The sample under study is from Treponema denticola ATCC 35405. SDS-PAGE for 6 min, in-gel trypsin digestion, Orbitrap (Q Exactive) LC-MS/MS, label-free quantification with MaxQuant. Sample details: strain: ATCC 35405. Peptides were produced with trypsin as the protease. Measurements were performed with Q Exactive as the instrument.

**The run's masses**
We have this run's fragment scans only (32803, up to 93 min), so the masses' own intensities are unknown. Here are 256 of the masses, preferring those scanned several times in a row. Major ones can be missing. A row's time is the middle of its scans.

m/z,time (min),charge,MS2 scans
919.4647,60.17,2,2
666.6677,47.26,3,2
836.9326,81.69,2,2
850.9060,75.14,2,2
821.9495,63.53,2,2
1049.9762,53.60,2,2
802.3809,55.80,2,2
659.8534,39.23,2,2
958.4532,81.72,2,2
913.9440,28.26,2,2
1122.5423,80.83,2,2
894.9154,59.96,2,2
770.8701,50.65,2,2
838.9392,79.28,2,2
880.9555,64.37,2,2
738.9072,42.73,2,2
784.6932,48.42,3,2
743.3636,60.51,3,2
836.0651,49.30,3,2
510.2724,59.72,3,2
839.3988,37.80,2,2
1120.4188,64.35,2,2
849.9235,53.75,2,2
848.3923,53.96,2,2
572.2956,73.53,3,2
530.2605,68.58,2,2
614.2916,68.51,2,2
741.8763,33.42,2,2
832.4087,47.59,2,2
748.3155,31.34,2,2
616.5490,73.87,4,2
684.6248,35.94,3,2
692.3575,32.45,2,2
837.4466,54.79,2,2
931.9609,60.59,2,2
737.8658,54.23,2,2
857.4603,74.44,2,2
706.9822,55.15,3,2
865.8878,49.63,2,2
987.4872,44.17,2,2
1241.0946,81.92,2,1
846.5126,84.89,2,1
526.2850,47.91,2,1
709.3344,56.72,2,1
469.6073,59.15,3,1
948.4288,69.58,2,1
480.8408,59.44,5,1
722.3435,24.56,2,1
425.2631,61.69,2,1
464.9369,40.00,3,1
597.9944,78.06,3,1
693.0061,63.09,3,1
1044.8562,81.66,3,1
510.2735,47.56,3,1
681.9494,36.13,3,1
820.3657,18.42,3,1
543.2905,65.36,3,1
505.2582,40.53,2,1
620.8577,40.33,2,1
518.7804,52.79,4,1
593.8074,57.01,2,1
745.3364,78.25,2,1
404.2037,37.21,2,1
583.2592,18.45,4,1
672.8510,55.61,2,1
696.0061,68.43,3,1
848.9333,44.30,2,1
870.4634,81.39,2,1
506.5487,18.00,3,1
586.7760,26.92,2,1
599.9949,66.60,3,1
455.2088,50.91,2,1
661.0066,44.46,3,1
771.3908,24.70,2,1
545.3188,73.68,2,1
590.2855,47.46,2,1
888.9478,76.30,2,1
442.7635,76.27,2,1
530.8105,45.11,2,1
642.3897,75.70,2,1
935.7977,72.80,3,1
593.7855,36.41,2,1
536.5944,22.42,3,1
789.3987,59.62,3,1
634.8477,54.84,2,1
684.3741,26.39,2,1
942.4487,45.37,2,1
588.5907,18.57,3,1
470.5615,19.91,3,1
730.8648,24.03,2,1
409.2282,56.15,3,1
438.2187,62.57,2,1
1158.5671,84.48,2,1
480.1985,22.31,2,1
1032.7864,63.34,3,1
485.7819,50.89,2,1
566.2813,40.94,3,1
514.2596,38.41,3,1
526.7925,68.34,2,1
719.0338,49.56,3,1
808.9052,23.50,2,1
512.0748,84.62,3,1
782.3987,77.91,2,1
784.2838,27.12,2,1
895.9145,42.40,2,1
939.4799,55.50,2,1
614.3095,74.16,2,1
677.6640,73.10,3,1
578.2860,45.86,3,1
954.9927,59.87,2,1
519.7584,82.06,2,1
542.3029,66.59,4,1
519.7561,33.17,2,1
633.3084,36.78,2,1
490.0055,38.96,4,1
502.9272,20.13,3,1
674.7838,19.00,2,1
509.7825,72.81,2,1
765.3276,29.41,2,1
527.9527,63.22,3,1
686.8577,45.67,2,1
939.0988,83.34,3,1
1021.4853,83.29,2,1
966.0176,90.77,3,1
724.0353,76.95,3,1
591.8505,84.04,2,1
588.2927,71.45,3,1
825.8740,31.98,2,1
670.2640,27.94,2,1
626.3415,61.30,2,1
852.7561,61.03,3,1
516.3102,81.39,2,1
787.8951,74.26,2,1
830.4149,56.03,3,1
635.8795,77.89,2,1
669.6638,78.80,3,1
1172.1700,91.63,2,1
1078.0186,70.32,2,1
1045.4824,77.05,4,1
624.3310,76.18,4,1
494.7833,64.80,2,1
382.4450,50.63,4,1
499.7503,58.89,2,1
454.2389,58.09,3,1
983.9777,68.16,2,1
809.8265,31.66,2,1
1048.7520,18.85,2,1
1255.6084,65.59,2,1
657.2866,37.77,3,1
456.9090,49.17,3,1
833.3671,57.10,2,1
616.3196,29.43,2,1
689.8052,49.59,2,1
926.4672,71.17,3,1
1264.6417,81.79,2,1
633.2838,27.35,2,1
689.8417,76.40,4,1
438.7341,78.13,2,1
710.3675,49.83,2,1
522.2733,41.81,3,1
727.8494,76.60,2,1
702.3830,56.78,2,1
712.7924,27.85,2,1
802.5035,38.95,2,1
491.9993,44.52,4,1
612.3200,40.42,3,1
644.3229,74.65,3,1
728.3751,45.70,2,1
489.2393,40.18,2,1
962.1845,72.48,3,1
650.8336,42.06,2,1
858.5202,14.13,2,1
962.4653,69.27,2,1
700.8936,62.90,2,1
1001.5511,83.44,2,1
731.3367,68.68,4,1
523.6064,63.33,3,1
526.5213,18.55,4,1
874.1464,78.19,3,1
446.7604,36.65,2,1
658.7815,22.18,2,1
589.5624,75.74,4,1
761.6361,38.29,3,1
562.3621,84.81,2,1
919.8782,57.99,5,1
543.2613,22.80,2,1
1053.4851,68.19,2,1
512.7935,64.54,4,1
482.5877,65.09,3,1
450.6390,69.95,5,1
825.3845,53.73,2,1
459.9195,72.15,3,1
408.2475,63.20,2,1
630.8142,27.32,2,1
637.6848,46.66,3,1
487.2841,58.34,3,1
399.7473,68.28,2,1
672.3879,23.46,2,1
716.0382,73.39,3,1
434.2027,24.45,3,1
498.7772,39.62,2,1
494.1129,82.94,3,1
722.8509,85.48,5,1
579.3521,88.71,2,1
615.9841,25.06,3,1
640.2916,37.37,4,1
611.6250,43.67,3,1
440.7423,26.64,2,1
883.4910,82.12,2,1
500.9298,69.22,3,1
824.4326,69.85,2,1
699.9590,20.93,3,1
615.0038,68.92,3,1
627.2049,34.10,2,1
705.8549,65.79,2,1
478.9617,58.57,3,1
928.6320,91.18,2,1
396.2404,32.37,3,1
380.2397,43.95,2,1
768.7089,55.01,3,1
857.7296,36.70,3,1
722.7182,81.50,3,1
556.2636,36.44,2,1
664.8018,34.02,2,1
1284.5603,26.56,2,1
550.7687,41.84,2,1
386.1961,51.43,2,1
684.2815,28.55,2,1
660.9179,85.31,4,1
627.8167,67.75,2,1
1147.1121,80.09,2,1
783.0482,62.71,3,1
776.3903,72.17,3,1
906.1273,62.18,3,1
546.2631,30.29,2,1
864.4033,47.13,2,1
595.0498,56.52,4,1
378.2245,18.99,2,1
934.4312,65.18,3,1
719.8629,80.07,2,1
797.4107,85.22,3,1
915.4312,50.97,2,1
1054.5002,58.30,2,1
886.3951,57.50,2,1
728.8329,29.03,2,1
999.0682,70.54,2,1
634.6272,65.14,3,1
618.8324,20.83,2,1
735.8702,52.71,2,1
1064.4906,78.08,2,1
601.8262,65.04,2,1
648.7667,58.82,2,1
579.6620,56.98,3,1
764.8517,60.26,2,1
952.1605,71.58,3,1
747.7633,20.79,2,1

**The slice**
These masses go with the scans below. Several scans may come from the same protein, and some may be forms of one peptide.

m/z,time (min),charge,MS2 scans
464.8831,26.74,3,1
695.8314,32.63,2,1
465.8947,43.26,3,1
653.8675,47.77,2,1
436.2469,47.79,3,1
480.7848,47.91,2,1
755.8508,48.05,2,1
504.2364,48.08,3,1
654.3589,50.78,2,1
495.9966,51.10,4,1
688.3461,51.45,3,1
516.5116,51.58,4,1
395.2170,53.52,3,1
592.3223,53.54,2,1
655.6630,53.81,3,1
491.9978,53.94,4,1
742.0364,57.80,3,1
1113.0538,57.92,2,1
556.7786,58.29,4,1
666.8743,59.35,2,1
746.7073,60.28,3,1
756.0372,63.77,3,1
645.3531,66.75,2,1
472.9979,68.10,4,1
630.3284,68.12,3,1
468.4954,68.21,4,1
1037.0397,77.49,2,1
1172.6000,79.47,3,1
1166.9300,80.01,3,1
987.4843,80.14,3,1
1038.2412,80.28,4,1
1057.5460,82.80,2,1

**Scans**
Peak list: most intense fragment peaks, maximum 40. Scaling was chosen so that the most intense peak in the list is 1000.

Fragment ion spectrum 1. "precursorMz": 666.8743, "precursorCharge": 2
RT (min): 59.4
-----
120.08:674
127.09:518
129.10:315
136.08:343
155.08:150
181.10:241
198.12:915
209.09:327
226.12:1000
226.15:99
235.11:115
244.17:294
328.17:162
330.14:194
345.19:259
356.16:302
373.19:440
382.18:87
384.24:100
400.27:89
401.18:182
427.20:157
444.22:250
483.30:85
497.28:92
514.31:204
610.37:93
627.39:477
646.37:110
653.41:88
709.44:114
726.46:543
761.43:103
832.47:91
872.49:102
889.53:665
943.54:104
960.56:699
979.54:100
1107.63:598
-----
Assigned peaks: 120.08 is imm F, 127.09 is a1, 129.10 is y1-18, 136.08 is imm Y, 155.08 is b1, 198.12 is a2, 209.09 is b2-17, 226.12 is b2, 235.11 is internal AY, 244.17 is y2, 345.19 is a3, 356.16 is b3-17, 373.19 is b3, 382.18 is internal FAY, 384.24 is internal LNR, 400.27 is y3, 427.20 is b4-17, 444.22 is b4, 483.30 is internal VLNR, 497.28 is y4-17, 514.31 is y4, 610.37 is y5-17, 627.39 is y5, 709.44 is y6-17, 726.46 is y6, 872.49 is y7-17, 889.53 is y7, 943.54 is y8-17, 960.56 is y8, 1107.63 is y9
Best match: [+26.0157]-QAFAYVLNRPK (90%)
Source protein: Peptide ABC transporter, peptide-binding protein OppA (oppA, Q73NT1)

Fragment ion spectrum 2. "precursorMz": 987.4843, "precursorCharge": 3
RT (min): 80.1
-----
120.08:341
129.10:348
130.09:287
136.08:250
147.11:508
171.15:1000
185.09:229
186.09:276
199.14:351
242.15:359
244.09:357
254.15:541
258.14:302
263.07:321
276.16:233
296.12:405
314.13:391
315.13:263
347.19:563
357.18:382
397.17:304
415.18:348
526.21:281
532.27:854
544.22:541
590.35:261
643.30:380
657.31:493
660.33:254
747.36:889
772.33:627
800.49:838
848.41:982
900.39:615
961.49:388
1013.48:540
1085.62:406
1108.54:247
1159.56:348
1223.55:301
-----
Assigned peaks: 129.10 is y1-18, 130.09 is y1-17, 147.11 is y1, 171.15 is a2, 185.09 is internal PS, 186.09 is internal QG, 199.14 is b2, 242.15 is internal QL, 244.09 is internal DQ, 258.14 is y2-18, 263.07 is internal DM[+15.9949], 276.16 is y2, 296.12 is internal PSE-18, 314.13 is internal PSE, 315.13 is internal QGE, 347.19 is y3, 357.18 is internal LDQ, 415.18 is internal PSET, 532.27 is y5, 544.22 is internal PSETE, 643.30 is y6-17, 657.31 is internal PSETEL, 660.33 is y6, 747.36 is y7, 848.41 is y8, 961.49 is y9, 1108.54 is y10, 1159.56 is y11-64, 1223.55 is y11
Best match: VVPSETELDQLLQGEVDM[+15.9949]LTSQGQAEK (90%)
Source protein: Peptide ABC transporter, peptide-binding protein OppA (oppA, Q73NT1)

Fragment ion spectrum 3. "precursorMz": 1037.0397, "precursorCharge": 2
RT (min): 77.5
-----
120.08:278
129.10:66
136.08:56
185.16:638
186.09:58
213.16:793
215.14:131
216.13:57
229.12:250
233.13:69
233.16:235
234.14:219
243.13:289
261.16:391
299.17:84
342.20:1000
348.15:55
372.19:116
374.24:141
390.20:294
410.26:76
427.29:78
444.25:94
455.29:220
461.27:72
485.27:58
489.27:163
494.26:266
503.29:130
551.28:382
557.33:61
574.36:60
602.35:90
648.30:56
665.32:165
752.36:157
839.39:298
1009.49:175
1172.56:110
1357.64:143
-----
Assigned peaks: 120.08 is imm F, 129.10 is y1-18, 136.08 is imm Y, 185.16 is a2, 186.09 is internal GQ, 213.16 is b2, 215.14 is internal EL-28, 216.13 is y2-18, 229.12 is internal VE, 233.16 is internal LF-28, 234.14 is y2, 243.13 is internal EL, 261.16 is internal LF, 299.17 is internal LGQ, 342.20 is b3, 348.15 is internal PYS, 372.19 is internal ELF-18, 374.24 is internal LFL, 390.20 is internal ELF, 427.29 is a4, 455.29 is b4, 489.27 is internal VELF, 494.26 is y4, 503.29 is internal ELFL, 551.28 is y5, 574.36 is a5, 602.35 is b5, 648.30 is y6-17, 665.32 is y6, 752.36 is y7, 839.39 is y8, 1009.49 is y10, 1172.56 is y11, 1357.64 is y13
Best match: IVELFLGQYGISSNGPYSK as its M+1 isotope (99%)
Source protein: Peptide ABC transporter, peptide-binding protein OppA (oppA, Q73NT1)

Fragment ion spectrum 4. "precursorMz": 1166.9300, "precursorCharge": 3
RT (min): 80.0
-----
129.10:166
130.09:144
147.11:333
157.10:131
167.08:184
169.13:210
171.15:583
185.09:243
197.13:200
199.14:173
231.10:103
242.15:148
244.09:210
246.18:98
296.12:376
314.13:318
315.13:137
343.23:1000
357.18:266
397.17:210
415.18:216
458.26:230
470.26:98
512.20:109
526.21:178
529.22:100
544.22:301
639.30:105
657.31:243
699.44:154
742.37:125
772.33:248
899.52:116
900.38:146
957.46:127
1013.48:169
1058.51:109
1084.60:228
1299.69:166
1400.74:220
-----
Assigned peaks: 129.10 is y1-18, 130.09 is y1-17, 147.11 is y1, 157.10 is internal PS-28, 167.08 is internal PS-18, 169.13 is internal VP-28, 171.15 is a2, 185.09 is internal PS, 197.13 is internal VP, 199.14 is b2, 231.10 is internal ET, 242.15 is internal QL, 244.09 is internal DQ, 246.18 is y2, 296.12 is internal PSE-18, 314.13 is internal PSE, 315.13 is internal QGE, 343.23 is y3, 357.18 is internal LDQ, 415.18 is internal PSET, 458.26 is y4, 544.22 is internal PSETE, 657.31 is internal PSETEL, 699.44 is y6, 899.52 is y8, 1084.60 is y10, 1299.69 is y12, 1400.74 is y13
Best match: VVPSETELDQLLQGEVDMLTSQGQAEKIDPVK as its M+2 isotope (85%)
Source protein: Peptide ABC transporter, peptide-binding protein OppA (oppA, Q73NT1)

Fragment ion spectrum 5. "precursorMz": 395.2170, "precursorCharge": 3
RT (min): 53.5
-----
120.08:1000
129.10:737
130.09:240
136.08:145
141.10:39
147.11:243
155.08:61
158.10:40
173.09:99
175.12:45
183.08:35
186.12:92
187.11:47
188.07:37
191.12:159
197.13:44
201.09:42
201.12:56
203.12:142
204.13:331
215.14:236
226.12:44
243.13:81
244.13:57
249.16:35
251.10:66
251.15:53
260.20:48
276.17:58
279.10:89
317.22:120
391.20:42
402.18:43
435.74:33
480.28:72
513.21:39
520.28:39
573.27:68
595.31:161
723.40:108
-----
Assigned peaks: 120.08 is imm F, 129.10 is y1-18, 130.09 is y1-17, 136.08 is imm Y, 147.11 is y1, 173.09 is internal EA-28, 183.08 is internal EA-18, 186.12 is y2-18, 187.11 is y2-17, 201.09 is internal EA, 204.13 is y2, 215.14 is a2, 243.13 is b2, 244.13 is internal KD, 276.17 is internal FK, 279.10 is internal DY, 317.22 is y3, 391.20 is internal FKD, 435.74 is y7^2, 480.28 is y4, 520.28 is internal KDYL, 595.31 is y5, 723.40 is y6
Best match: LEAFKDYLGK (99%)
Source protein: Peptide ABC transporter, peptide-binding protein OppA (oppA, Q73NT1)

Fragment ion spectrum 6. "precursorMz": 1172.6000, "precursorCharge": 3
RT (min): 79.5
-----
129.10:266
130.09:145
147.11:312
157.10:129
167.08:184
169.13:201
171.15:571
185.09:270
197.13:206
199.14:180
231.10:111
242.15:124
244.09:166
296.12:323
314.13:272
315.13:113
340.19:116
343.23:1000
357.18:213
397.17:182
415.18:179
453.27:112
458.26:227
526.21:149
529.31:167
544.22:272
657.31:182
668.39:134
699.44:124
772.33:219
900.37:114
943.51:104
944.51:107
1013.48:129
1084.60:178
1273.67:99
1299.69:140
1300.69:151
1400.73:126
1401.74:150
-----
Assigned peaks: 129.10 is y1-18, 130.09 is y1-17, 147.11 is y1, 171.15 is a2, 199.14 is b2, 296.12 is internal PSE-18, 314.13 is internal PSE, 315.13 is internal QGE, 343.23 is y3, 357.18 is internal LDQ, 415.18 is internal PSET, 458.26 is y4, 544.22 is internal PSETE, 657.31 is internal PSETEL, 699.44 is y6, 1084.60 is y10, 1299.69 is y12, 1300.69 is y12 isotope, 1400.73 is y13, 1401.74 is y13 isotope
Best match: VVPSETELDQLLQGEVDM[+15.9949]LTSQGQAEKIDPVK as its M+3 isotope (85%)
Source protein: Peptide ABC transporter, peptide-binding protein OppA (oppA, Q73NT1)

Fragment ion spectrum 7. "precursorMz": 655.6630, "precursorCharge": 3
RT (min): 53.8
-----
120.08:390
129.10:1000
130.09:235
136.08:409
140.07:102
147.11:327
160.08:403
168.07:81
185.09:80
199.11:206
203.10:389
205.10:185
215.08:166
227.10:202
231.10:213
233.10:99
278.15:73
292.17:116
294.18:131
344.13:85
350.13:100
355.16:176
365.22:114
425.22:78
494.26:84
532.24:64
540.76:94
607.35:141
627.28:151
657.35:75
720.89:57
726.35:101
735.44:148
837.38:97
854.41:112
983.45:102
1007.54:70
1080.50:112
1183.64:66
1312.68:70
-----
Assigned peaks: 120.08 is imm F, 129.10 is y1-18, 130.09 is y1-17, 136.08 is imm Y, 147.11 is y1, 205.10 is a2, 215.08 is b2-18, 233.10 is b2, 294.18 is y2, 344.13 is b3-18, 350.13 is internal GEY, 365.22 is y3, 494.26 is y4, 607.35 is y5, 720.89 is y12^2, 735.44 is y6, 1183.64 is y10, 1312.68 is y11
Best match: MTEYKEGEYVKLEAFK (99%)
Source protein: Peptide ABC transporter, peptide-binding protein OppA (oppA, Q73NT1)

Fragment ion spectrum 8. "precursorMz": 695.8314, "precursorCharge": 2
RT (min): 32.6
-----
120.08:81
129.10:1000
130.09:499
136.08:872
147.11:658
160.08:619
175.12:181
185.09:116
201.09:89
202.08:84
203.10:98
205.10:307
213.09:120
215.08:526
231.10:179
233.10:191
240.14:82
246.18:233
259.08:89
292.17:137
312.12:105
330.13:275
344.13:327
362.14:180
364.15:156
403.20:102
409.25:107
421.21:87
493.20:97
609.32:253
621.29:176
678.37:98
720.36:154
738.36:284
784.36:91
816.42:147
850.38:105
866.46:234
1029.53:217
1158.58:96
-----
Against scan 7, the neutral mass is about 574.32 Da lighter. Shared peaks include scan 7's b2 and y1. Shifted by that mass: scan 7's y10 to 609.32 (y5 here), y11 to 738.36 (y6 here).
Assigned peaks: 129.10 is y1-18, 130.09 is y1-17, 136.08 is imm Y, 147.11 is y1, 201.09 is internal GE[+14.0157], 203.10 is internal TE-28, 205.10 is a2, 213.09 is internal TE-18, 215.08 is b2-18, 231.10 is internal TE, 233.10 is b2, 246.18 is y2, 292.17 is internal YK, 312.12 is internal EGE[+14.0157]-18, 330.13 is internal EGE[+14.0157], 344.13 is b3-18, 362.14 is b3, 364.15 is internal GE[+14.0157]Y, 409.25 is y3, 421.21 is internal EYK, 493.20 is internal EGE[+14.0157]Y, 609.32 is y5, 720.36 is y6-18, 738.36 is y6, 866.46 is y7, 1029.53 is y8, 1158.58 is y9
Best match: MTEYKEGE[+14.0157]YVK (85%)
Source protein: Peptide ABC transporter, peptide-binding protein OppA (oppA, Q73NT1)

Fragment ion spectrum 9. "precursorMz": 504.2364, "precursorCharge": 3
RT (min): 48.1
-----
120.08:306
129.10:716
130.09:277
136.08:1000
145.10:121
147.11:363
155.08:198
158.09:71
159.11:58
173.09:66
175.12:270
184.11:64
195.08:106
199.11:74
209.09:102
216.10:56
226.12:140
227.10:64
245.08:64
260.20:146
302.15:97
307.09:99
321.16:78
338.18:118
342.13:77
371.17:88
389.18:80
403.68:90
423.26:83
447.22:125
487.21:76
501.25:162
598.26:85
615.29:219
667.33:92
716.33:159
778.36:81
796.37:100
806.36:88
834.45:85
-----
Assigned peaks: 120.08 is imm F, 136.08 is imm Y, 155.08 is internal PG, 158.09 is y1-17, 175.12 is y1, 216.10 is internal TN, 226.12 is b2-18, 227.10 is b2-17, 302.15 is internal PGF, 321.16 is y2-17, 338.18 is y2, 389.18 is b7-18^2, 501.25 is y3, 598.26 is y4-17, 615.29 is y4, 716.33 is y5
Best match: DKPGFSYTNYYR (90%)
Source protein: Peptide ABC transporter, peptide-binding protein OppA (oppA, Q73NT1)

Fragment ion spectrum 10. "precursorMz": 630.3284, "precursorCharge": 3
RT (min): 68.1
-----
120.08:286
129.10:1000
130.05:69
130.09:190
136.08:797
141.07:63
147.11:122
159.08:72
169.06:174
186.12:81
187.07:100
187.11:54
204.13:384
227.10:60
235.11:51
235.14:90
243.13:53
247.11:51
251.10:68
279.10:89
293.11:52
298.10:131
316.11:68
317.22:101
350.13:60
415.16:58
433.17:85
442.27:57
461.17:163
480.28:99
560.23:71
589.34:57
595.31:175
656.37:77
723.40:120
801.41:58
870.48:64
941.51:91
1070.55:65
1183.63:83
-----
Relative to scan 5, the neutral mass is about 705.33 Da heavier. The peaks in common include scan 5's y1, y2, y3, y4, y5 and y6.
Assigned peaks: 120.08 is imm F, 129.10 is y1-18, 130.09 is y1-17, 136.08 is imm Y, 147.11 is y1, 159.08 is a2, 169.06 is b2-18, 186.12 is y2-18, 187.07 is b2, 187.11 is y2-17, 204.13 is y2, 243.13 is internal LE, 251.10 is internal DY-28, 279.10 is internal DY, 293.11 is internal EY, 298.10 is b3-18, 316.11 is b3, 317.22 is y3, 350.13 is internal GEY, 442.27 is internal KLEA, 461.17 is b4-18, 480.28 is y4, 560.23 is b5-18, 595.31 is y5, 656.37 is y11^2, 723.40 is y6, 801.41 is b7-18, 870.48 is y7, 941.51 is y8, 1070.55 is y9, 1183.63 is y10
Best match: EGEYVKLEAFKDYLGK (99%)
Source protein: Peptide ABC transporter, peptide-binding protein OppA (oppA, Q73NT1)

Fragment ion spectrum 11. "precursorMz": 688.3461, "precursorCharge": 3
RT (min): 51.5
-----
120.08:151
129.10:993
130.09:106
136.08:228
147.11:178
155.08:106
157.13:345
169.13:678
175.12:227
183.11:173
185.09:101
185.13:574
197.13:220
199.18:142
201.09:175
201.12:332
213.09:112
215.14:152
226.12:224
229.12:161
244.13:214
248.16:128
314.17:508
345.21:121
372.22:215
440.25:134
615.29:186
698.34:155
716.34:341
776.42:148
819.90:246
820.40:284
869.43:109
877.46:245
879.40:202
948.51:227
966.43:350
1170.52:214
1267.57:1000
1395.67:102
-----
Relative to scan 9, this peptide measures about 552.33 Da heavier. Recurring here: that scan's y1, y4 and y5.
Assigned peaks: 120.08 is imm F, 136.08 is imm Y, 175.12 is y1, 201.12 is a2, 229.12 is b2, 372.22 is internal KDK, 440.25 is internal DPVK, 615.29 is y4, 698.34 is y11^2, 716.34 is y5, 819.90 is y13^2, 820.40 is y13^2 isotope, 869.43 is y14^2, 879.40 is y6, 966.43 is y7, 1170.52 is y9, 1267.57 is y10, 1395.67 is y11
Best match: IDPVKDKPGFSYTNYYR (99%)
Source protein: Peptide ABC transporter, peptide-binding protein OppA (oppA, Q73NT1)

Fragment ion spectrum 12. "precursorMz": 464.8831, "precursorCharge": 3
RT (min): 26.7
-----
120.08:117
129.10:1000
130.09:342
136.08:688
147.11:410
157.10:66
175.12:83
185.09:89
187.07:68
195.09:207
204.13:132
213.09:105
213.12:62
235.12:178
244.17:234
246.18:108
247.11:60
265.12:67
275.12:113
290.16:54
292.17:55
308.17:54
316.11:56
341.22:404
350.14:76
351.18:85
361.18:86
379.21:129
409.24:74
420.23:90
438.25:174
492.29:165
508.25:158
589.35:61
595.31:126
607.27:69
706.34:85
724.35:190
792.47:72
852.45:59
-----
Compared with scan 8, the neutral mass is about 1.98 Da heavier. The peaks in common include scan 8's y1, y2 and y3.
Assigned peaks: 129.10 is y1-18, 130.09 is y1-17, 136.08 is imm Y, 147.11 is y1, 185.09 is b2-64, 246.18 is y2, 316.11 is internal EGE, 350.14 is a3, 409.24 is y3, 508.25 is y8^2, 595.31 is y5, 706.34 is y6-18, 724.35 is y6, 852.45 is y7
Best match: M[+15.9949]TEYKEGEYVK (99%)
Source protein: Peptide ABC transporter, peptide-binding protein OppA (oppA, Q73NT1)
Likely also present: HGIAIPHGK (2+, m/z 465.27): 195.09 is b2, 204.13 is y2, 308.17 is b3, 379.21 is b4, 438.25 is y4, 492.29 is b5, 589.35 is b6, 792.47 is y8

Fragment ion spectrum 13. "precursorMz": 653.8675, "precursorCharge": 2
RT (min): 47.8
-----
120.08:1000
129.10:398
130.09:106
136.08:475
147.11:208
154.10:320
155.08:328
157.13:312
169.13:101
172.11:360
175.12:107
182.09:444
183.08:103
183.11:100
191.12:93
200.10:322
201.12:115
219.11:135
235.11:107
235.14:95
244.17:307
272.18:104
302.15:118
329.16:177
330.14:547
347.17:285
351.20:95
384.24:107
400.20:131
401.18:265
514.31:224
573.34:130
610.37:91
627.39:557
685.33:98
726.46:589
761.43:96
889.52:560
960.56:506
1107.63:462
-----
Against scan 1, this peptide measures about 26.01 Da lighter. Shared peaks include scan 1's y2, y4, y5, y6, y7, y8 and y9. Shifted by that mass: scan 1's b2 to 200.10, b3 to 347.17.
Assigned peaks: 120.08 is imm F, 129.10 is y1-18, 130.09 is y1-17, 136.08 is imm Y, 147.11 is y1, 172.11 is a2, 182.09 is b2-18, 183.08 is b2-17, 191.12 is internal AF-28, 200.10 is b2, 219.11 is internal AF, 235.11 is internal AY, 244.17 is y2, 329.16 is b3-18, 330.14 is b3-17, 347.17 is b3, 384.24 is internal LNR, 400.20 is b4-18, 401.18 is b4-17, 514.31 is y4, 610.37 is y5-17, 627.39 is y5, 726.46 is y6, 889.52 is y7, 960.56 is y8, 1107.63 is y9
Best match: QAFAYVLNRPK (99%)
Source protein: Peptide ABC transporter, peptide-binding protein OppA (oppA, Q73NT1)

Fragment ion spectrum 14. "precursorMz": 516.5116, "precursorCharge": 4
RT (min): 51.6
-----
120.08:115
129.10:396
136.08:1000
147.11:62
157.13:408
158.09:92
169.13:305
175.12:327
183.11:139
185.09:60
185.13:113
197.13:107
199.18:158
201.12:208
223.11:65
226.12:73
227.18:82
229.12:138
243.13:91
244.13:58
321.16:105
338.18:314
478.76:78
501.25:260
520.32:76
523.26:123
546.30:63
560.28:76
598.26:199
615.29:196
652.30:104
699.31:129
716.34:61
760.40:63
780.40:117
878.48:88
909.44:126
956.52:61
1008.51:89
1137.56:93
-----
Same neutral mass as scan 11, at another charge and at about the same time. Recurring here: scan 11's b2, y1, y4 and y5.
Assigned peaks: 120.08 is imm F, 136.08 is imm Y, 158.09 is y1-17, 169.13 is internal PV-28, 175.12 is y1, 197.13 is internal PV, 201.12 is a2, 229.12 is b2, 244.13 is internal KD, 321.16 is y2-17, 338.18 is y2, 501.25 is y3, 598.26 is y4-17, 615.29 is y4, 699.31 is y5-17, 716.34 is y5, 909.44 is y15-17^2
Best match: IDPVKDKPGFSYTNYYR (90%)
Source protein: Peptide ABC transporter, peptide-binding protein OppA (oppA, Q73NT1)
Likely also present: AIIIEVEKEGQYR (3+, m/z 516.62): 185.13 is b2, 523.26 is y4, 652.30 is y5, 780.40 is y6, 1008.51 is y8, 1137.56 is y9

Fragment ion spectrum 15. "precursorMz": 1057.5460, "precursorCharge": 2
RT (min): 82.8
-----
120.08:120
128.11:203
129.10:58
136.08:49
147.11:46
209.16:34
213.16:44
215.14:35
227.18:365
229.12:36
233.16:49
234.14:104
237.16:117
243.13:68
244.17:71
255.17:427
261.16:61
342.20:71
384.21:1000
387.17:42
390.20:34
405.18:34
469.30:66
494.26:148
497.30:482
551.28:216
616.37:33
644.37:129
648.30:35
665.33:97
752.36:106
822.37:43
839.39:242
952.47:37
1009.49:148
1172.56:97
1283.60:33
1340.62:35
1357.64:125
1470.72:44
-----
Assigned peaks: 120.08 is imm F, 128.11 is a1, 129.10 is y1-18, 136.08 is imm Y, 147.11 is y1, 215.14 is internal EL-28, 227.18 is a2, 229.12 is internal VE, 233.16 is internal LF-28, 234.14 is y2, 237.16 is b2-18, 243.13 is internal EL, 255.17 is b2, 261.16 is internal LF, 342.20 is internal VEL, 384.21 is b3, 390.20 is internal ELF, 405.18 is internal GPYS, 469.30 is a4, 494.26 is y4, 497.30 is b4, 551.28 is y5, 616.37 is a5, 644.37 is b5, 648.30 is y6-17, 665.33 is y6, 752.36 is y7, 822.37 is y8-17, 839.39 is y8, 952.47 is y9, 1009.49 is y10, 1172.56 is y11, 1283.60 is y12-17, 1340.62 is y13-17, 1357.64 is y13, 1470.72 is y14
Best match: [+42.0106]-IVELFLGQYGISSNGPYSK (90%)
Source protein: Peptide ABC transporter, peptide-binding protein OppA (oppA, Q73NT1)

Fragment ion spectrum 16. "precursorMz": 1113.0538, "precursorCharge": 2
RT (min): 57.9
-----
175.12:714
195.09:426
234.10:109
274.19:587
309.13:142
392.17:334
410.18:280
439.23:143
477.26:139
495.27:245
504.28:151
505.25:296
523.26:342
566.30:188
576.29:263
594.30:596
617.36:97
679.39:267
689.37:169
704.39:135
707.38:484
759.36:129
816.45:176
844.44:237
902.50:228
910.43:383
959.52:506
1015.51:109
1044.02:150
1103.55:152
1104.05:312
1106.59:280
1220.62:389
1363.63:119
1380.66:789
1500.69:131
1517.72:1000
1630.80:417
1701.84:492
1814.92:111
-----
Assigned peaks: 175.12 is y1, 195.09 is b2, 234.10 is b3-18, 274.19 is y2, 309.13 is b4, 392.17 is b5-18, 410.18 is b5, 495.27 is a6, 504.28 is y4, 505.25 is b6-18, 523.26 is b6, 566.30 is a7, 576.29 is b7-18, 594.30 is b7, 617.36 is y5, 679.39 is a8, 689.37 is b8-18, 704.39 is y6, 707.38 is b8, 759.36 is y13^2, 816.45 is a9, 844.44 is b9, 902.50 is y8, 959.52 is y9, 1015.51 is y19^2, 1044.02 is y20^2, 1103.55 is p-18^2, 1104.05 is p-17^2, 1106.59 is y10, 1220.62 is y11, 1363.63 is y12-17, 1380.66 is y12, 1500.69 is y13-17, 1517.72 is y13, 1630.80 is y14, 1701.84 is y15, 1814.92 is y16
Best match: HGGGTIALHC[+57.0215]NFGPTSLTEVR as its M+1 isotope (99%)
Source protein: Peptide ABC transporter, peptide-binding protein OppA (oppA, Q73NT1)

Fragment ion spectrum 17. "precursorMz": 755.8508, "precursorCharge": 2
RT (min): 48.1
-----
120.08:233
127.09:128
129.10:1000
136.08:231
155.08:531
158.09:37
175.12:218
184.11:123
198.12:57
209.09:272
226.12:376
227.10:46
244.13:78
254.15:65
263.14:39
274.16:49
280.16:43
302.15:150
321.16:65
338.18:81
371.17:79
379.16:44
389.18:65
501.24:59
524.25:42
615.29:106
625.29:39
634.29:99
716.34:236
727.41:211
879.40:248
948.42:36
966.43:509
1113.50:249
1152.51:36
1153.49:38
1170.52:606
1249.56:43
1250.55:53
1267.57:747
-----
Same neutral mass as scan 9, in a different charge state and at about the same time. Shared peaks include scan 9's y1, y2, y3, y4 and y5.
Assigned peaks: 120.08 is imm F, 127.09 is internal PG-28, 136.08 is imm Y, 155.08 is internal PG, 158.09 is y1-17, 175.12 is y1, 226.12 is b2-18, 227.10 is b2-17, 244.13 is b2, 302.15 is internal PGF, 321.16 is y2-17, 338.18 is y2, 379.16 is internal YTN, 389.18 is b7-18^2, 501.24 is y3, 615.29 is y4, 625.29 is y10-18^2, 634.29 is y10^2, 716.34 is y5, 879.40 is y6, 948.42 is y7-18, 966.43 is y7, 1113.50 is y8, 1152.51 is y9-18, 1153.49 is y9-17, 1170.52 is y9, 1249.56 is y10-18, 1250.55 is y10-17, 1267.57 is y10
Best match: DKPGFSYTNYYR (99%)
Source protein: Peptide ABC transporter, peptide-binding protein OppA (oppA, Q73NT1)

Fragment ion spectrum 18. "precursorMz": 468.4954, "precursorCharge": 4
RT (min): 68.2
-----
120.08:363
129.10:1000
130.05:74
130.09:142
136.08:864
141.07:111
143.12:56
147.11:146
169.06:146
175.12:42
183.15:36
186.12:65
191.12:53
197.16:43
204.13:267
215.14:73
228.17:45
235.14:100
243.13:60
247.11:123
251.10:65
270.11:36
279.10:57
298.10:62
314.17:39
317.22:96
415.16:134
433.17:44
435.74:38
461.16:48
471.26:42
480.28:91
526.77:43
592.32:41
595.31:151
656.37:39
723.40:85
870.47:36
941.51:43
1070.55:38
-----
Assigned peaks: 120.08 is imm F, 129.10 is y1-18, 130.09 is y1-17, 136.08 is imm Y, 147.11 is y1, 169.06 is b2-18, 186.12 is y2-18, 204.13 is y2, 215.14 is internal LE-28, 228.17 is internal VK, 243.13 is internal LE, 251.10 is internal DY-28, 270.11 is a3, 279.10 is internal DY, 298.10 is b3, 314.17 is internal LEA, 317.22 is y3, 435.74 is y7^2, 471.26 is y8^2, 480.28 is y4, 526.77 is y9-18^2, 592.32 is y10^2, 595.31 is y5, 656.37 is y11^2, 723.40 is y6, 870.47 is y7, 941.51 is y8, 1070.55 is y9
Best match: EGE[-18.0106]YVKLEAFKDYLGK (50%); or E[-18.0106]GEYVKLEAFKDYLGK (35%)
Source protein: Peptide ABC transporter, peptide-binding protein OppA (oppA, Q73NT1)

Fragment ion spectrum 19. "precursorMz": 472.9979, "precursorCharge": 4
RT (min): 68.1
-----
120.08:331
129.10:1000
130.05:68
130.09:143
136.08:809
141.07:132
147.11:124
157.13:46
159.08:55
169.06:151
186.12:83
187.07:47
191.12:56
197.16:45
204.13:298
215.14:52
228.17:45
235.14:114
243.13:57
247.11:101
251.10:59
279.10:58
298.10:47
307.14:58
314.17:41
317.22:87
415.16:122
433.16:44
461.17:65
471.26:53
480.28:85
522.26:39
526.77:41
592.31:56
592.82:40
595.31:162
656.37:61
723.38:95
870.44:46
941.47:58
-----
Same neutral mass as scan 10, in a different charge state and at about the same time. Recurring here: that scan's b2, y1, y2, y3, y4, y5 and y11^2.
Assigned peaks: 120.08 is imm F, 129.10 is y1-18, 130.09 is y1-17, 136.08 is imm Y, 147.11 is y1, 159.08 is a2, 169.06 is b2-18, 186.12 is y2-18, 187.07 is b2, 204.13 is y2, 215.14 is internal LE-28, 228.17 is internal VK, 243.13 is internal LE, 251.10 is internal DY-28, 279.10 is internal DY, 298.10 is b3-18, 314.17 is internal LEA, 317.22 is y3, 461.17 is b4-18, 471.26 is y8^2, 480.28 is y4, 526.77 is y9-18^2, 595.31 is y5, 656.37 is y11^2
Best match: EGEYVKLEAFKDYLGK (99%)
Source protein: Peptide ABC transporter, peptide-binding protein OppA (oppA, Q73NT1)

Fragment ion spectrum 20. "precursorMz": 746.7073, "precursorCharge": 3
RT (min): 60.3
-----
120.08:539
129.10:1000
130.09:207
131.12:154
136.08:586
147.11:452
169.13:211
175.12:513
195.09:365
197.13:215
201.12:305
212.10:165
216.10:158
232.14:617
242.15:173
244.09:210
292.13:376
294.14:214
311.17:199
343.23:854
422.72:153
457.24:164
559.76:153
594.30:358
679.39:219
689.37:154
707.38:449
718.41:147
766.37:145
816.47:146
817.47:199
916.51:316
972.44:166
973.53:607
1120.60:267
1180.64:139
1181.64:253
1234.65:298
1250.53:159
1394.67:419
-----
Assigned peaks: 120.08 is imm F, 175.12 is y1, 195.09 is b2, 216.10 is internal GGT, 422.72 is b9^2, 559.76 is b11^2, 594.30 is b7, 679.39 is a8, 689.37 is b8-18, 707.38 is b8, 718.41 is y6, 766.37 is y13^2, 916.51 is y8, 973.53 is y9, 1120.60 is y10, 1234.65 is y11, 1394.67 is y12
Best match: HGGGTIALHC[+57.0215]NFGPTSLTE[+14.0157]VR (85%)
Source protein: Peptide ABC transporter, peptide-binding protein OppA (oppA, Q73NT1)

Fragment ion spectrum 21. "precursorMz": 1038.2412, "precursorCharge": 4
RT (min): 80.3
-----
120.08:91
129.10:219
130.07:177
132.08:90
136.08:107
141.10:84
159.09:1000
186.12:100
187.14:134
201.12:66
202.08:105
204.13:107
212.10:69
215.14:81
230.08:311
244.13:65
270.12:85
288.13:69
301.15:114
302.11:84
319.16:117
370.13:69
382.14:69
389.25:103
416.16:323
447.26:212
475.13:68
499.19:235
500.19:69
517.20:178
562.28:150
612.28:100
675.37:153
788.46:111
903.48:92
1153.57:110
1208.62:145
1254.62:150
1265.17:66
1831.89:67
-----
Assigned peaks: 120.08 is imm F, 129.10 is y1-18, 136.08 is imm Y, 159.09 is imm W, 186.12 is y2-18, 187.14 is internal TL-28, 201.12 is internal SL, 202.08 is a2, 204.13 is y2, 215.14 is internal TL, 230.08 is b2, 244.13 is internal DK, 270.12 is internal WT-18, 288.13 is internal WT, 301.15 is y3-18, 302.11 is internal DW, 319.16 is y3, 416.16 is b3, 447.26 is y4, 475.13 is internal DDDE, 499.19 is b4-18, 517.20 is b4, 562.28 is y5, 612.28 is b5-18, 675.37 is y6, 788.46 is y7, 903.48 is y8, 1153.57 is y10, 1208.62 is y23^2, 1254.62 is y11, 1265.17 is y24^2, 1831.89 is y16
Best match: NDWTLWDDDEESLIGTAAVGKFESTLTSYDILDKDGK as its M+2 isotope (90%)
Source protein: Peptide ABC transporter, peptide-binding protein OppA (oppA, Q73NT1)

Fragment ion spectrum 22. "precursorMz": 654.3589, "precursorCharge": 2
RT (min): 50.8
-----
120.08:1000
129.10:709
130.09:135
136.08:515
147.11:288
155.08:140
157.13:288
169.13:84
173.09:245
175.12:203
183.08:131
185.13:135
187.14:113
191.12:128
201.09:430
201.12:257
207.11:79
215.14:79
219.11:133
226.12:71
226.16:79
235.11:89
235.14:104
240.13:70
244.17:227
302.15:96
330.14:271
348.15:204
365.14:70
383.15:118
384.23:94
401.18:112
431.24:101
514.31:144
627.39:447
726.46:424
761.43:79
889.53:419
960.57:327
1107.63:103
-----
Against scan 13, the neutral mass is about 0.98 Da heavier. Shared peaks include scan 13's y1, y2, y4, y5, y6, y7, y8 and y9. Shifted by that mass: that scan's b2 to 201.09, b3 to 348.15.
Assigned peaks: 120.08 is imm F, 129.10 is y1-18, 130.09 is y1-17, 136.08 is imm Y, 147.11 is y1, 173.09 is a2, 183.08 is b2-18, 191.12 is internal AF-28, 201.09 is b2, 207.11 is internal AY-28, 219.11 is internal AF, 226.16 is y2-18, 235.11 is internal AY, 244.17 is y2, 330.14 is b3-18, 348.15 is b3, 384.23 is internal LNR, 401.18 is b4-18, 514.31 is y4, 627.39 is y5, 726.46 is y6, 889.53 is y7, 960.57 is y8, 1107.63 is y9
Best match: Q[+0.9840]AFAYVLNRPK (99%)
Source protein: Peptide ABC transporter, peptide-binding protein OppA (oppA, Q73NT1)

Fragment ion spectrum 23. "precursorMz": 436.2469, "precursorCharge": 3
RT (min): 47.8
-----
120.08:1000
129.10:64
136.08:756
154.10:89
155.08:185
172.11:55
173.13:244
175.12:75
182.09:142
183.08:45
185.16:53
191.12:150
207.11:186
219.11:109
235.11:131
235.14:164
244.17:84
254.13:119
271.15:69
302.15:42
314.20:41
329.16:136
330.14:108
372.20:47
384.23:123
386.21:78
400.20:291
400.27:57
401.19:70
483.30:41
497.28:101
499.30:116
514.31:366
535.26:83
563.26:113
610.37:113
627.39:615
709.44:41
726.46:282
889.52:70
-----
The same neutral mass as scan 13, in a different charge state and at about the same time. Recurring here: that scan's y2, y4, y5, y6 and y7.
Assigned peaks: 120.08 is imm F, 129.10 is y1-18, 136.08 is imm Y, 172.11 is a2, 182.09 is b2-18, 183.08 is b2-17, 191.12 is internal AF-28, 207.11 is internal AY-28, 219.11 is internal AF, 235.11 is internal AY, 244.17 is y2, 271.15 is internal NR, 314.20 is y5^2, 329.16 is b3-18, 330.14 is b3-17, 384.23 is internal LNR, 400.20 is b4-18, 400.27 is y3, 483.30 is internal VLNR, 497.28 is y4-17, 514.31 is y4, 563.26 is b5-18, 610.37 is y5-17, 627.39 is y5, 709.44 is y6-17, 726.46 is y6, 889.52 is y7
Best match: QAFAYVLNRPK (99%)
Source protein: Peptide ABC transporter, peptide-binding protein OppA (oppA, Q73NT1)

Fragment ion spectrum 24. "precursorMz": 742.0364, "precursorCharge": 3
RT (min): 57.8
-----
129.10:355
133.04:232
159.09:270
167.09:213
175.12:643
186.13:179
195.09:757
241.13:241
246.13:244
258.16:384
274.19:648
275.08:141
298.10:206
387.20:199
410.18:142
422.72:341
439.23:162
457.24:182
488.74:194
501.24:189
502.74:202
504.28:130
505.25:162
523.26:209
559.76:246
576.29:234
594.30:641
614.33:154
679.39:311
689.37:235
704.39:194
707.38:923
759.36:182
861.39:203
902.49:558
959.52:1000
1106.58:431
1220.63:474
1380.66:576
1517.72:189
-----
Against scan 20, the neutral mass is about 14.01 Da lighter. Recurring here: scan 20's b2, b7, b8, b9^2, b11^2 and y1. Shifted by that mass: scan 20's y6 to 704.39, y8 to 902.49, y9 to 959.52, y10 to 1106.58, y11 to 1220.63.
Assigned peaks: 133.04 is imm C(cam), 167.09 is a2, 175.12 is y1, 195.09 is b2, 274.19 is y2, 275.08 is internal C[+57.0215]N, 298.10 is internal HC[+57.0215], 410.18 is b5, 422.72 is b9^2, 502.74 is b10^2, 504.28 is y4, 505.25 is b6-18, 523.26 is b6, 559.76 is b11^2, 576.29 is b7-18, 594.30 is b7, 679.39 is a8, 689.37 is b8-18, 704.39 is y6, 707.38 is b8, 759.36 is y13^2, 902.49 is y8, 959.52 is y9, 1106.58 is y10, 1220.63 is y11, 1380.66 is y12, 1517.72 is y13
Best match: HGGGTIALHC[+57.0215]NFGPTSLTEVR (99%)
Source protein: Peptide ABC transporter, peptide-binding protein OppA (oppA, Q73NT1)

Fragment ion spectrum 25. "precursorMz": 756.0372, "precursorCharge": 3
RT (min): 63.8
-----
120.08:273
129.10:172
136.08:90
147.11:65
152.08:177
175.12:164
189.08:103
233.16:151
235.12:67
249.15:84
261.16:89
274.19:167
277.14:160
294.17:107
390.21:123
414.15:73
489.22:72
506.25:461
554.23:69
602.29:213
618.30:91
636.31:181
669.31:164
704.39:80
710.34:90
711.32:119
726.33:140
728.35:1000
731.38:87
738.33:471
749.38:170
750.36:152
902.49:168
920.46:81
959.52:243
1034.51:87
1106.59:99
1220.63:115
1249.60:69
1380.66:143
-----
Against scan 24, the neutral mass is about 42.00 Da heavier. Shared peaks include that scan's y1, y2, y6, y8, y9, y10, y11 and y12. Moved by the same mass: that scan's b7 to 636.31.
Assigned peaks: 120.08 is imm F, 152.08 is a1, 175.12 is y1, 274.19 is y2, 618.30 is b7-18, 636.31 is b7, 704.39 is y6, 731.38 is b8-18, 750.36 is p-17^3, 902.49 is y8, 959.52 is y9, 1106.59 is y10, 1220.63 is y11, 1380.66 is y12
Best match: [+42.0106]-HGGGTIALHC[+57.0215]NFGPTSLTEVR (80%)
Source protein: Peptide ABC transporter, peptide-binding protein OppA (oppA, Q73NT1), if the peptide is right

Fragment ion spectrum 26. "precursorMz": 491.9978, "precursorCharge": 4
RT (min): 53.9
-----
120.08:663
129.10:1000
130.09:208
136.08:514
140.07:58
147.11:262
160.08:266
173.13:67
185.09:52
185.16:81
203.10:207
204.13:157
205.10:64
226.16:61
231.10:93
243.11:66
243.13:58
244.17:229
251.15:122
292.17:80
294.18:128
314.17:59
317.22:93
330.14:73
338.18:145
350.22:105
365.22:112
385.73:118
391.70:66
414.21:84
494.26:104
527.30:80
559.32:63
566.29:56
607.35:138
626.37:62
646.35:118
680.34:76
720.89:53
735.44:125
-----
The same neutral mass as scan 7, at another charge and at about the same time. Shared peaks include that scan's y1, y2, y3, y4, y5, y6 and y12^2.
Assigned peaks: 120.08 is imm F, 129.10 is y1-18, 130.09 is y1-17, 136.08 is imm Y, 147.11 is y1, 205.10 is a2, 294.18 is y2, 314.17 is internal LEA, 365.22 is y3, 494.26 is y4, 607.35 is y5, 720.89 is y12^2, 735.44 is y6
Best match: MTEYKEGEYVKLEAFK (90%)
Source protein: Peptide ABC transporter, peptide-binding protein OppA (oppA, Q73NT1)

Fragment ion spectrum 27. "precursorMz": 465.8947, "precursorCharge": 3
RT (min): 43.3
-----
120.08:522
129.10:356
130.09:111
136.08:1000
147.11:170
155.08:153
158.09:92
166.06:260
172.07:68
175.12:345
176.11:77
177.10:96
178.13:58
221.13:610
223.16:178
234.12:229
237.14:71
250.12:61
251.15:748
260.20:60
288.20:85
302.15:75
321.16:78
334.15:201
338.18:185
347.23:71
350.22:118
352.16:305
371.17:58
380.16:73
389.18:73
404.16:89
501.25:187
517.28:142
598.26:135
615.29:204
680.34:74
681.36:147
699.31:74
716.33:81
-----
Relative to scan 17, this peptide measures about 115.02 Da lighter. Shared peaks include that scan's y1, y2, y3, y4 and y5.
Assigned peaks: 120.08 is imm F, 136.08 is imm Y, 155.08 is internal PG, 158.09 is y1-17, 175.12 is y1, 302.15 is internal PGF, 321.16 is y2-17, 338.18 is y2, 389.18 is internal PGFS, 501.25 is y3, 517.28 is b5, 598.26 is y4-17, 615.29 is y4, 680.34 is b6, 699.31 is y5-17, 716.33 is y5
Best match: KPGFSYTNYYR (99%)
Source protein: Peptide ABC transporter, peptide-binding protein OppA (oppA, Q73NT1)

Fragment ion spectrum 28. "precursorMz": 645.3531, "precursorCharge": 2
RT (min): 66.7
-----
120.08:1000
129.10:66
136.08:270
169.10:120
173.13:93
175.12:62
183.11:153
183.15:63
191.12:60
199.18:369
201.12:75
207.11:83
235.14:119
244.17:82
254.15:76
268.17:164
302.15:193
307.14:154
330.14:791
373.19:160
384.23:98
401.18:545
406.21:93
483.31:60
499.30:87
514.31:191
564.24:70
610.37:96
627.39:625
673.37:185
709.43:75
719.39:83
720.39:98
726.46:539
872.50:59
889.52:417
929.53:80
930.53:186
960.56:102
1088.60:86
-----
Compared with scan 23, the neutral mass is about 17.03 Da lighter. The peaks in common include that scan's y2, y4, y5, y6 and y7.
Assigned peaks: 120.08 is imm F, 129.10 is y1-18, 136.08 is imm Y, 244.17 is y2, 302.15 is a3, 330.14 is b3, 373.19 is a4, 384.23 is internal LNR, 401.18 is b4, 483.31 is internal VLNR, 514.31 is y4, 564.24 is b5, 610.37 is y5-17, 627.39 is y5, 709.43 is y6-17, 726.46 is y6, 872.50 is y7-17, 889.52 is y7, 960.56 is y8
Best match: [-17.0265]-QAFAYVLNRPK (99%)
Source protein: Peptide ABC transporter, peptide-binding protein OppA (oppA, Q73NT1)

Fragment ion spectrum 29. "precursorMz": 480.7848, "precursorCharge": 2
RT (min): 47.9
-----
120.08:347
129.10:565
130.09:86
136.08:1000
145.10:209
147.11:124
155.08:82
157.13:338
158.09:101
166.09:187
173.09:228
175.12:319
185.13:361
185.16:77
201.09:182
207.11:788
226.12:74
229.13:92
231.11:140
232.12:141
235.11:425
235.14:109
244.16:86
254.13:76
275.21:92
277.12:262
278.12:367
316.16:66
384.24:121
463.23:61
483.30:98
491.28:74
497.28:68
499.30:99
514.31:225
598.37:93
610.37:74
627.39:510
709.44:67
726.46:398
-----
Compared with scan 23, this peptide measures about 346.16 Da lighter. Shared peaks include that scan's y2, y4, y5 and y6.
Assigned peaks: 129.10 is y1-18, 130.09 is y1-17, 136.08 is imm Y, 147.11 is y1, 207.11 is a2, 235.11 is b2, 244.16 is y2, 384.24 is internal LNR, 483.30 is internal VLNR, 497.28 is y4-17, 514.31 is y4, 610.37 is y5-17, 627.39 is y5, 709.44 is y6-17, 726.46 is y6
Best match: AYVLNRPK (99%)
Source protein: Peptide ABC transporter, peptide-binding protein OppA (oppA, Q73NT1)

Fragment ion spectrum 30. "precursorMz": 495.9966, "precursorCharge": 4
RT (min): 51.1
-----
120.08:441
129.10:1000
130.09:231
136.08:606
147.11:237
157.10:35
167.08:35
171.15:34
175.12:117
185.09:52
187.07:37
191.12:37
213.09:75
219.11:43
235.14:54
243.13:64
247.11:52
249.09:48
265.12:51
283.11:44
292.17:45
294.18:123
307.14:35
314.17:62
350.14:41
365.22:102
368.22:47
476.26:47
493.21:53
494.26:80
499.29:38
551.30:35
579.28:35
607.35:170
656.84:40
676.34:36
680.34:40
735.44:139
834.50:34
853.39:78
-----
Compared with scan 7, this peptide measures about 15.99 Da heavier. Recurring here: that scan's y1, y2, y3, y4, y5 and y6. Shifted by that mass: that scan's b2 to 249.09.
Assigned peaks: 120.08 is imm F, 129.10 is y1-18, 130.09 is y1-17, 136.08 is imm Y, 147.11 is y1, 185.09 is b2-64, 187.07 is internal EG, 191.12 is internal AF-28, 219.11 is internal AF, 243.13 is internal LE, 249.09 is b2, 292.17 is internal YK, 294.18 is y2, 314.17 is internal LEA, 350.14 is a3, 365.22 is y3, 368.22 is y6^2, 494.26 is y4, 499.29 is y8^2, 607.35 is y5, 656.84 is y11^2, 735.44 is y6, 834.50 is y7
Best match: M[+15.9949]TEYKEGEYVKLEAFK (99%)
Source protein: Peptide ABC transporter, peptide-binding protein OppA (oppA, Q73NT1)

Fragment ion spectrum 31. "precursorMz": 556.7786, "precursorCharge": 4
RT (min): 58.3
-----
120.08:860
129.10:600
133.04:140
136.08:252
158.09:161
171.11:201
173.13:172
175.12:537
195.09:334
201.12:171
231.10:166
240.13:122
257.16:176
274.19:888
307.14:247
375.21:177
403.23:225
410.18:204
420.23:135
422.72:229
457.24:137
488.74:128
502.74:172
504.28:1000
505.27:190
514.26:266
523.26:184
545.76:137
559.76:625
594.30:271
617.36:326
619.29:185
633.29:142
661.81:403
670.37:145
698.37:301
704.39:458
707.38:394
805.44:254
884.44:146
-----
The same neutral mass as scan 24, at another charge and at about the same time. The peaks in common include that scan's b8, b9^2, b10^2, b11^2, y1, y2, y4 and y6.
Assigned peaks: 120.08 is imm F, 133.04 is imm C(cam), 158.09 is y1-17, 173.13 is internal SL-28, 175.12 is y1, 195.09 is b2, 201.12 is internal SL, 231.10 is internal TE, 257.16 is y2-17, 274.19 is y2, 403.23 is y3, 410.18 is b5, 422.72 is b9^2, 502.74 is b10^2, 504.28 is y4, 523.26 is b6, 559.76 is b11^2, 594.30 is b7, 617.36 is y5, 633.29 is b12^2, 661.81 is b13^2, 704.39 is y6, 707.38 is b8, 805.44 is y7
Best match: HGGGTIALHC[+57.0215]NFGPTSLTEVR (99%)
Source protein: Peptide ABC transporter, peptide-binding protein OppA (oppA, Q73NT1)

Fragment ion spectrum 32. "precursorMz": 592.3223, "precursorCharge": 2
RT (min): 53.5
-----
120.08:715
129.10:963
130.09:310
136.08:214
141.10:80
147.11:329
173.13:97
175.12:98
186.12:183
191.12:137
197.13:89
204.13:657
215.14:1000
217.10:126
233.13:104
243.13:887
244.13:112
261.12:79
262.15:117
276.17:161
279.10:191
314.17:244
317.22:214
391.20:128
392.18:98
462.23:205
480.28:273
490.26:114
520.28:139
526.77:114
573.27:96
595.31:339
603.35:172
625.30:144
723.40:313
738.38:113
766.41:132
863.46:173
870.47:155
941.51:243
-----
The same neutral mass as scan 5, in a different charge state and at about the same time. Shared peaks include scan 5's b2, y1, y2, y3, y4, y5 and y6.
Assigned peaks: 120.08 is imm F, 129.10 is y1-18, 130.09 is y1-17, 136.08 is imm Y, 147.11 is y1, 186.12 is y2-18, 204.13 is y2, 215.14 is a2, 243.13 is b2, 244.13 is internal KD, 276.17 is internal FK, 279.10 is internal DY, 314.17 is b3, 317.22 is y3, 391.20 is internal FKD, 392.18 is internal DYL, 462.23 is internal AFKD, 480.28 is y4, 520.28 is internal KDYL, 526.77 is y9-18^2, 595.31 is y5, 723.40 is y6, 870.47 is y7, 941.51 is y8
Best match: LEAFKDYLGK (99%)
Source protein: Peptide ABC transporter, peptide-binding protein OppA (oppA, Q73NT1)

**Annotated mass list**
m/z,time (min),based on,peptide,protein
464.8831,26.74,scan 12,M[+15.9949]TEYKEGEYVK,oppA
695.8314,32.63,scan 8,MTEYKEGE[+14.0157]YVK,oppA
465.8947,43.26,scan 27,KPGFSYTNYYR,oppA
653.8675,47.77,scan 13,QAFAYVLNRPK,oppA
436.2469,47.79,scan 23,QAFAYVLNRPK,oppA
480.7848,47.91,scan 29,AYVLNRPK,oppA
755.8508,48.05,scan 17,DKPGFSYTNYYR,oppA
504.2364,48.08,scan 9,DKPGFSYTNYYR,oppA
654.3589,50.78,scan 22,Q[+0.9840]AFAYVLNRPK,oppA
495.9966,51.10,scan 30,M[+15.9949]TEYKEGEYVKLEAFK,oppA
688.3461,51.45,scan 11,IDPVKDKPGFSYTNYYR,oppA
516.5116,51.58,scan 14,IDPVKDKPGFSYTNYYR,oppA
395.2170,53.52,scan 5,LEAFKDYLGK,oppA
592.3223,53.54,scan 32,LEAFKDYLGK,oppA
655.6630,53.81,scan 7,MTEYKEGEYVKLEAFK,oppA
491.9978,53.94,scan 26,MTEYKEGEYVKLEAFK,oppA
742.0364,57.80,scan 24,HGGGTIALHC[+57.0215]NFGPTSLTEVR,oppA
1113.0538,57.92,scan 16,HGGGTIALHC[+57.0215]NFGPTSLTEVR as its M+1 isotope,oppA
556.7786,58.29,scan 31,HGGGTIALHC[+57.0215]NFGPTSLTEVR,oppA
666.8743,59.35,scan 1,[+26.0157]-QAFAYVLNRPK,oppA
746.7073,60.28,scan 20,HGGGTIALHC[+57.0215]NFGPTSLTE[+14.0157]VR,oppA
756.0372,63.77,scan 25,[+42.0106]-HGGGTIALHC[+57.0215]NFGPTSLTEVR (uncertain),"oppA, if the peptide is right"
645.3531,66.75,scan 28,[-17.0265]-QAFAYVLNRPK,oppA
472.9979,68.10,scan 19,EGEYVKLEAFKDYLGK,oppA
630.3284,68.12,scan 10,EGEYVKLEAFKDYLGK,oppA
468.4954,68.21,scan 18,EGE[-18.0106]YVKLEAFKDYLGK (site uncertain),oppA
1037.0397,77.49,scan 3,IVELFLGQYGISSNGPYSK as its M+1 isotope,oppA
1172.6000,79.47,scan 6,VVPSETELDQLLQGEVDM[+15.9949]LTSQGQAEKIDPVK as its M+3 isotope,oppA
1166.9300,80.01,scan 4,VVPSETELDQLLQGEVDMLTSQGQAEKIDPVK as its M+2 isotope,oppA
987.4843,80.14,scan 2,VVPSETELDQLLQGEVDM[+15.9949]LTSQGQAEK,oppA
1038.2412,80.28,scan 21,NDWTLWDDDEESLIGTAAVGKFESTLTSYDILDKDGK as its M+2 isotope,oppA
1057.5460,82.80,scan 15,[+42.0106]-IVELFLGQYGISSNGPYSK,oppA

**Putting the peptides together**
- Scans 1, 2, 3, 4, 5, 6, 7, 8, 9, 10, 11, 12, 13, 14, 15, 16, 17, 18, 19, 20, 21, 22, 23, 24, 26, 27, 28, 29, 30, 31 and 32: 14 peptides of Peptide ABC transporter, peptide-binding protein OppA (oppA, Q73NT1). These scans cover residues 210-230 and 241-372 of its 591 residues. Scan 25 may belong here too.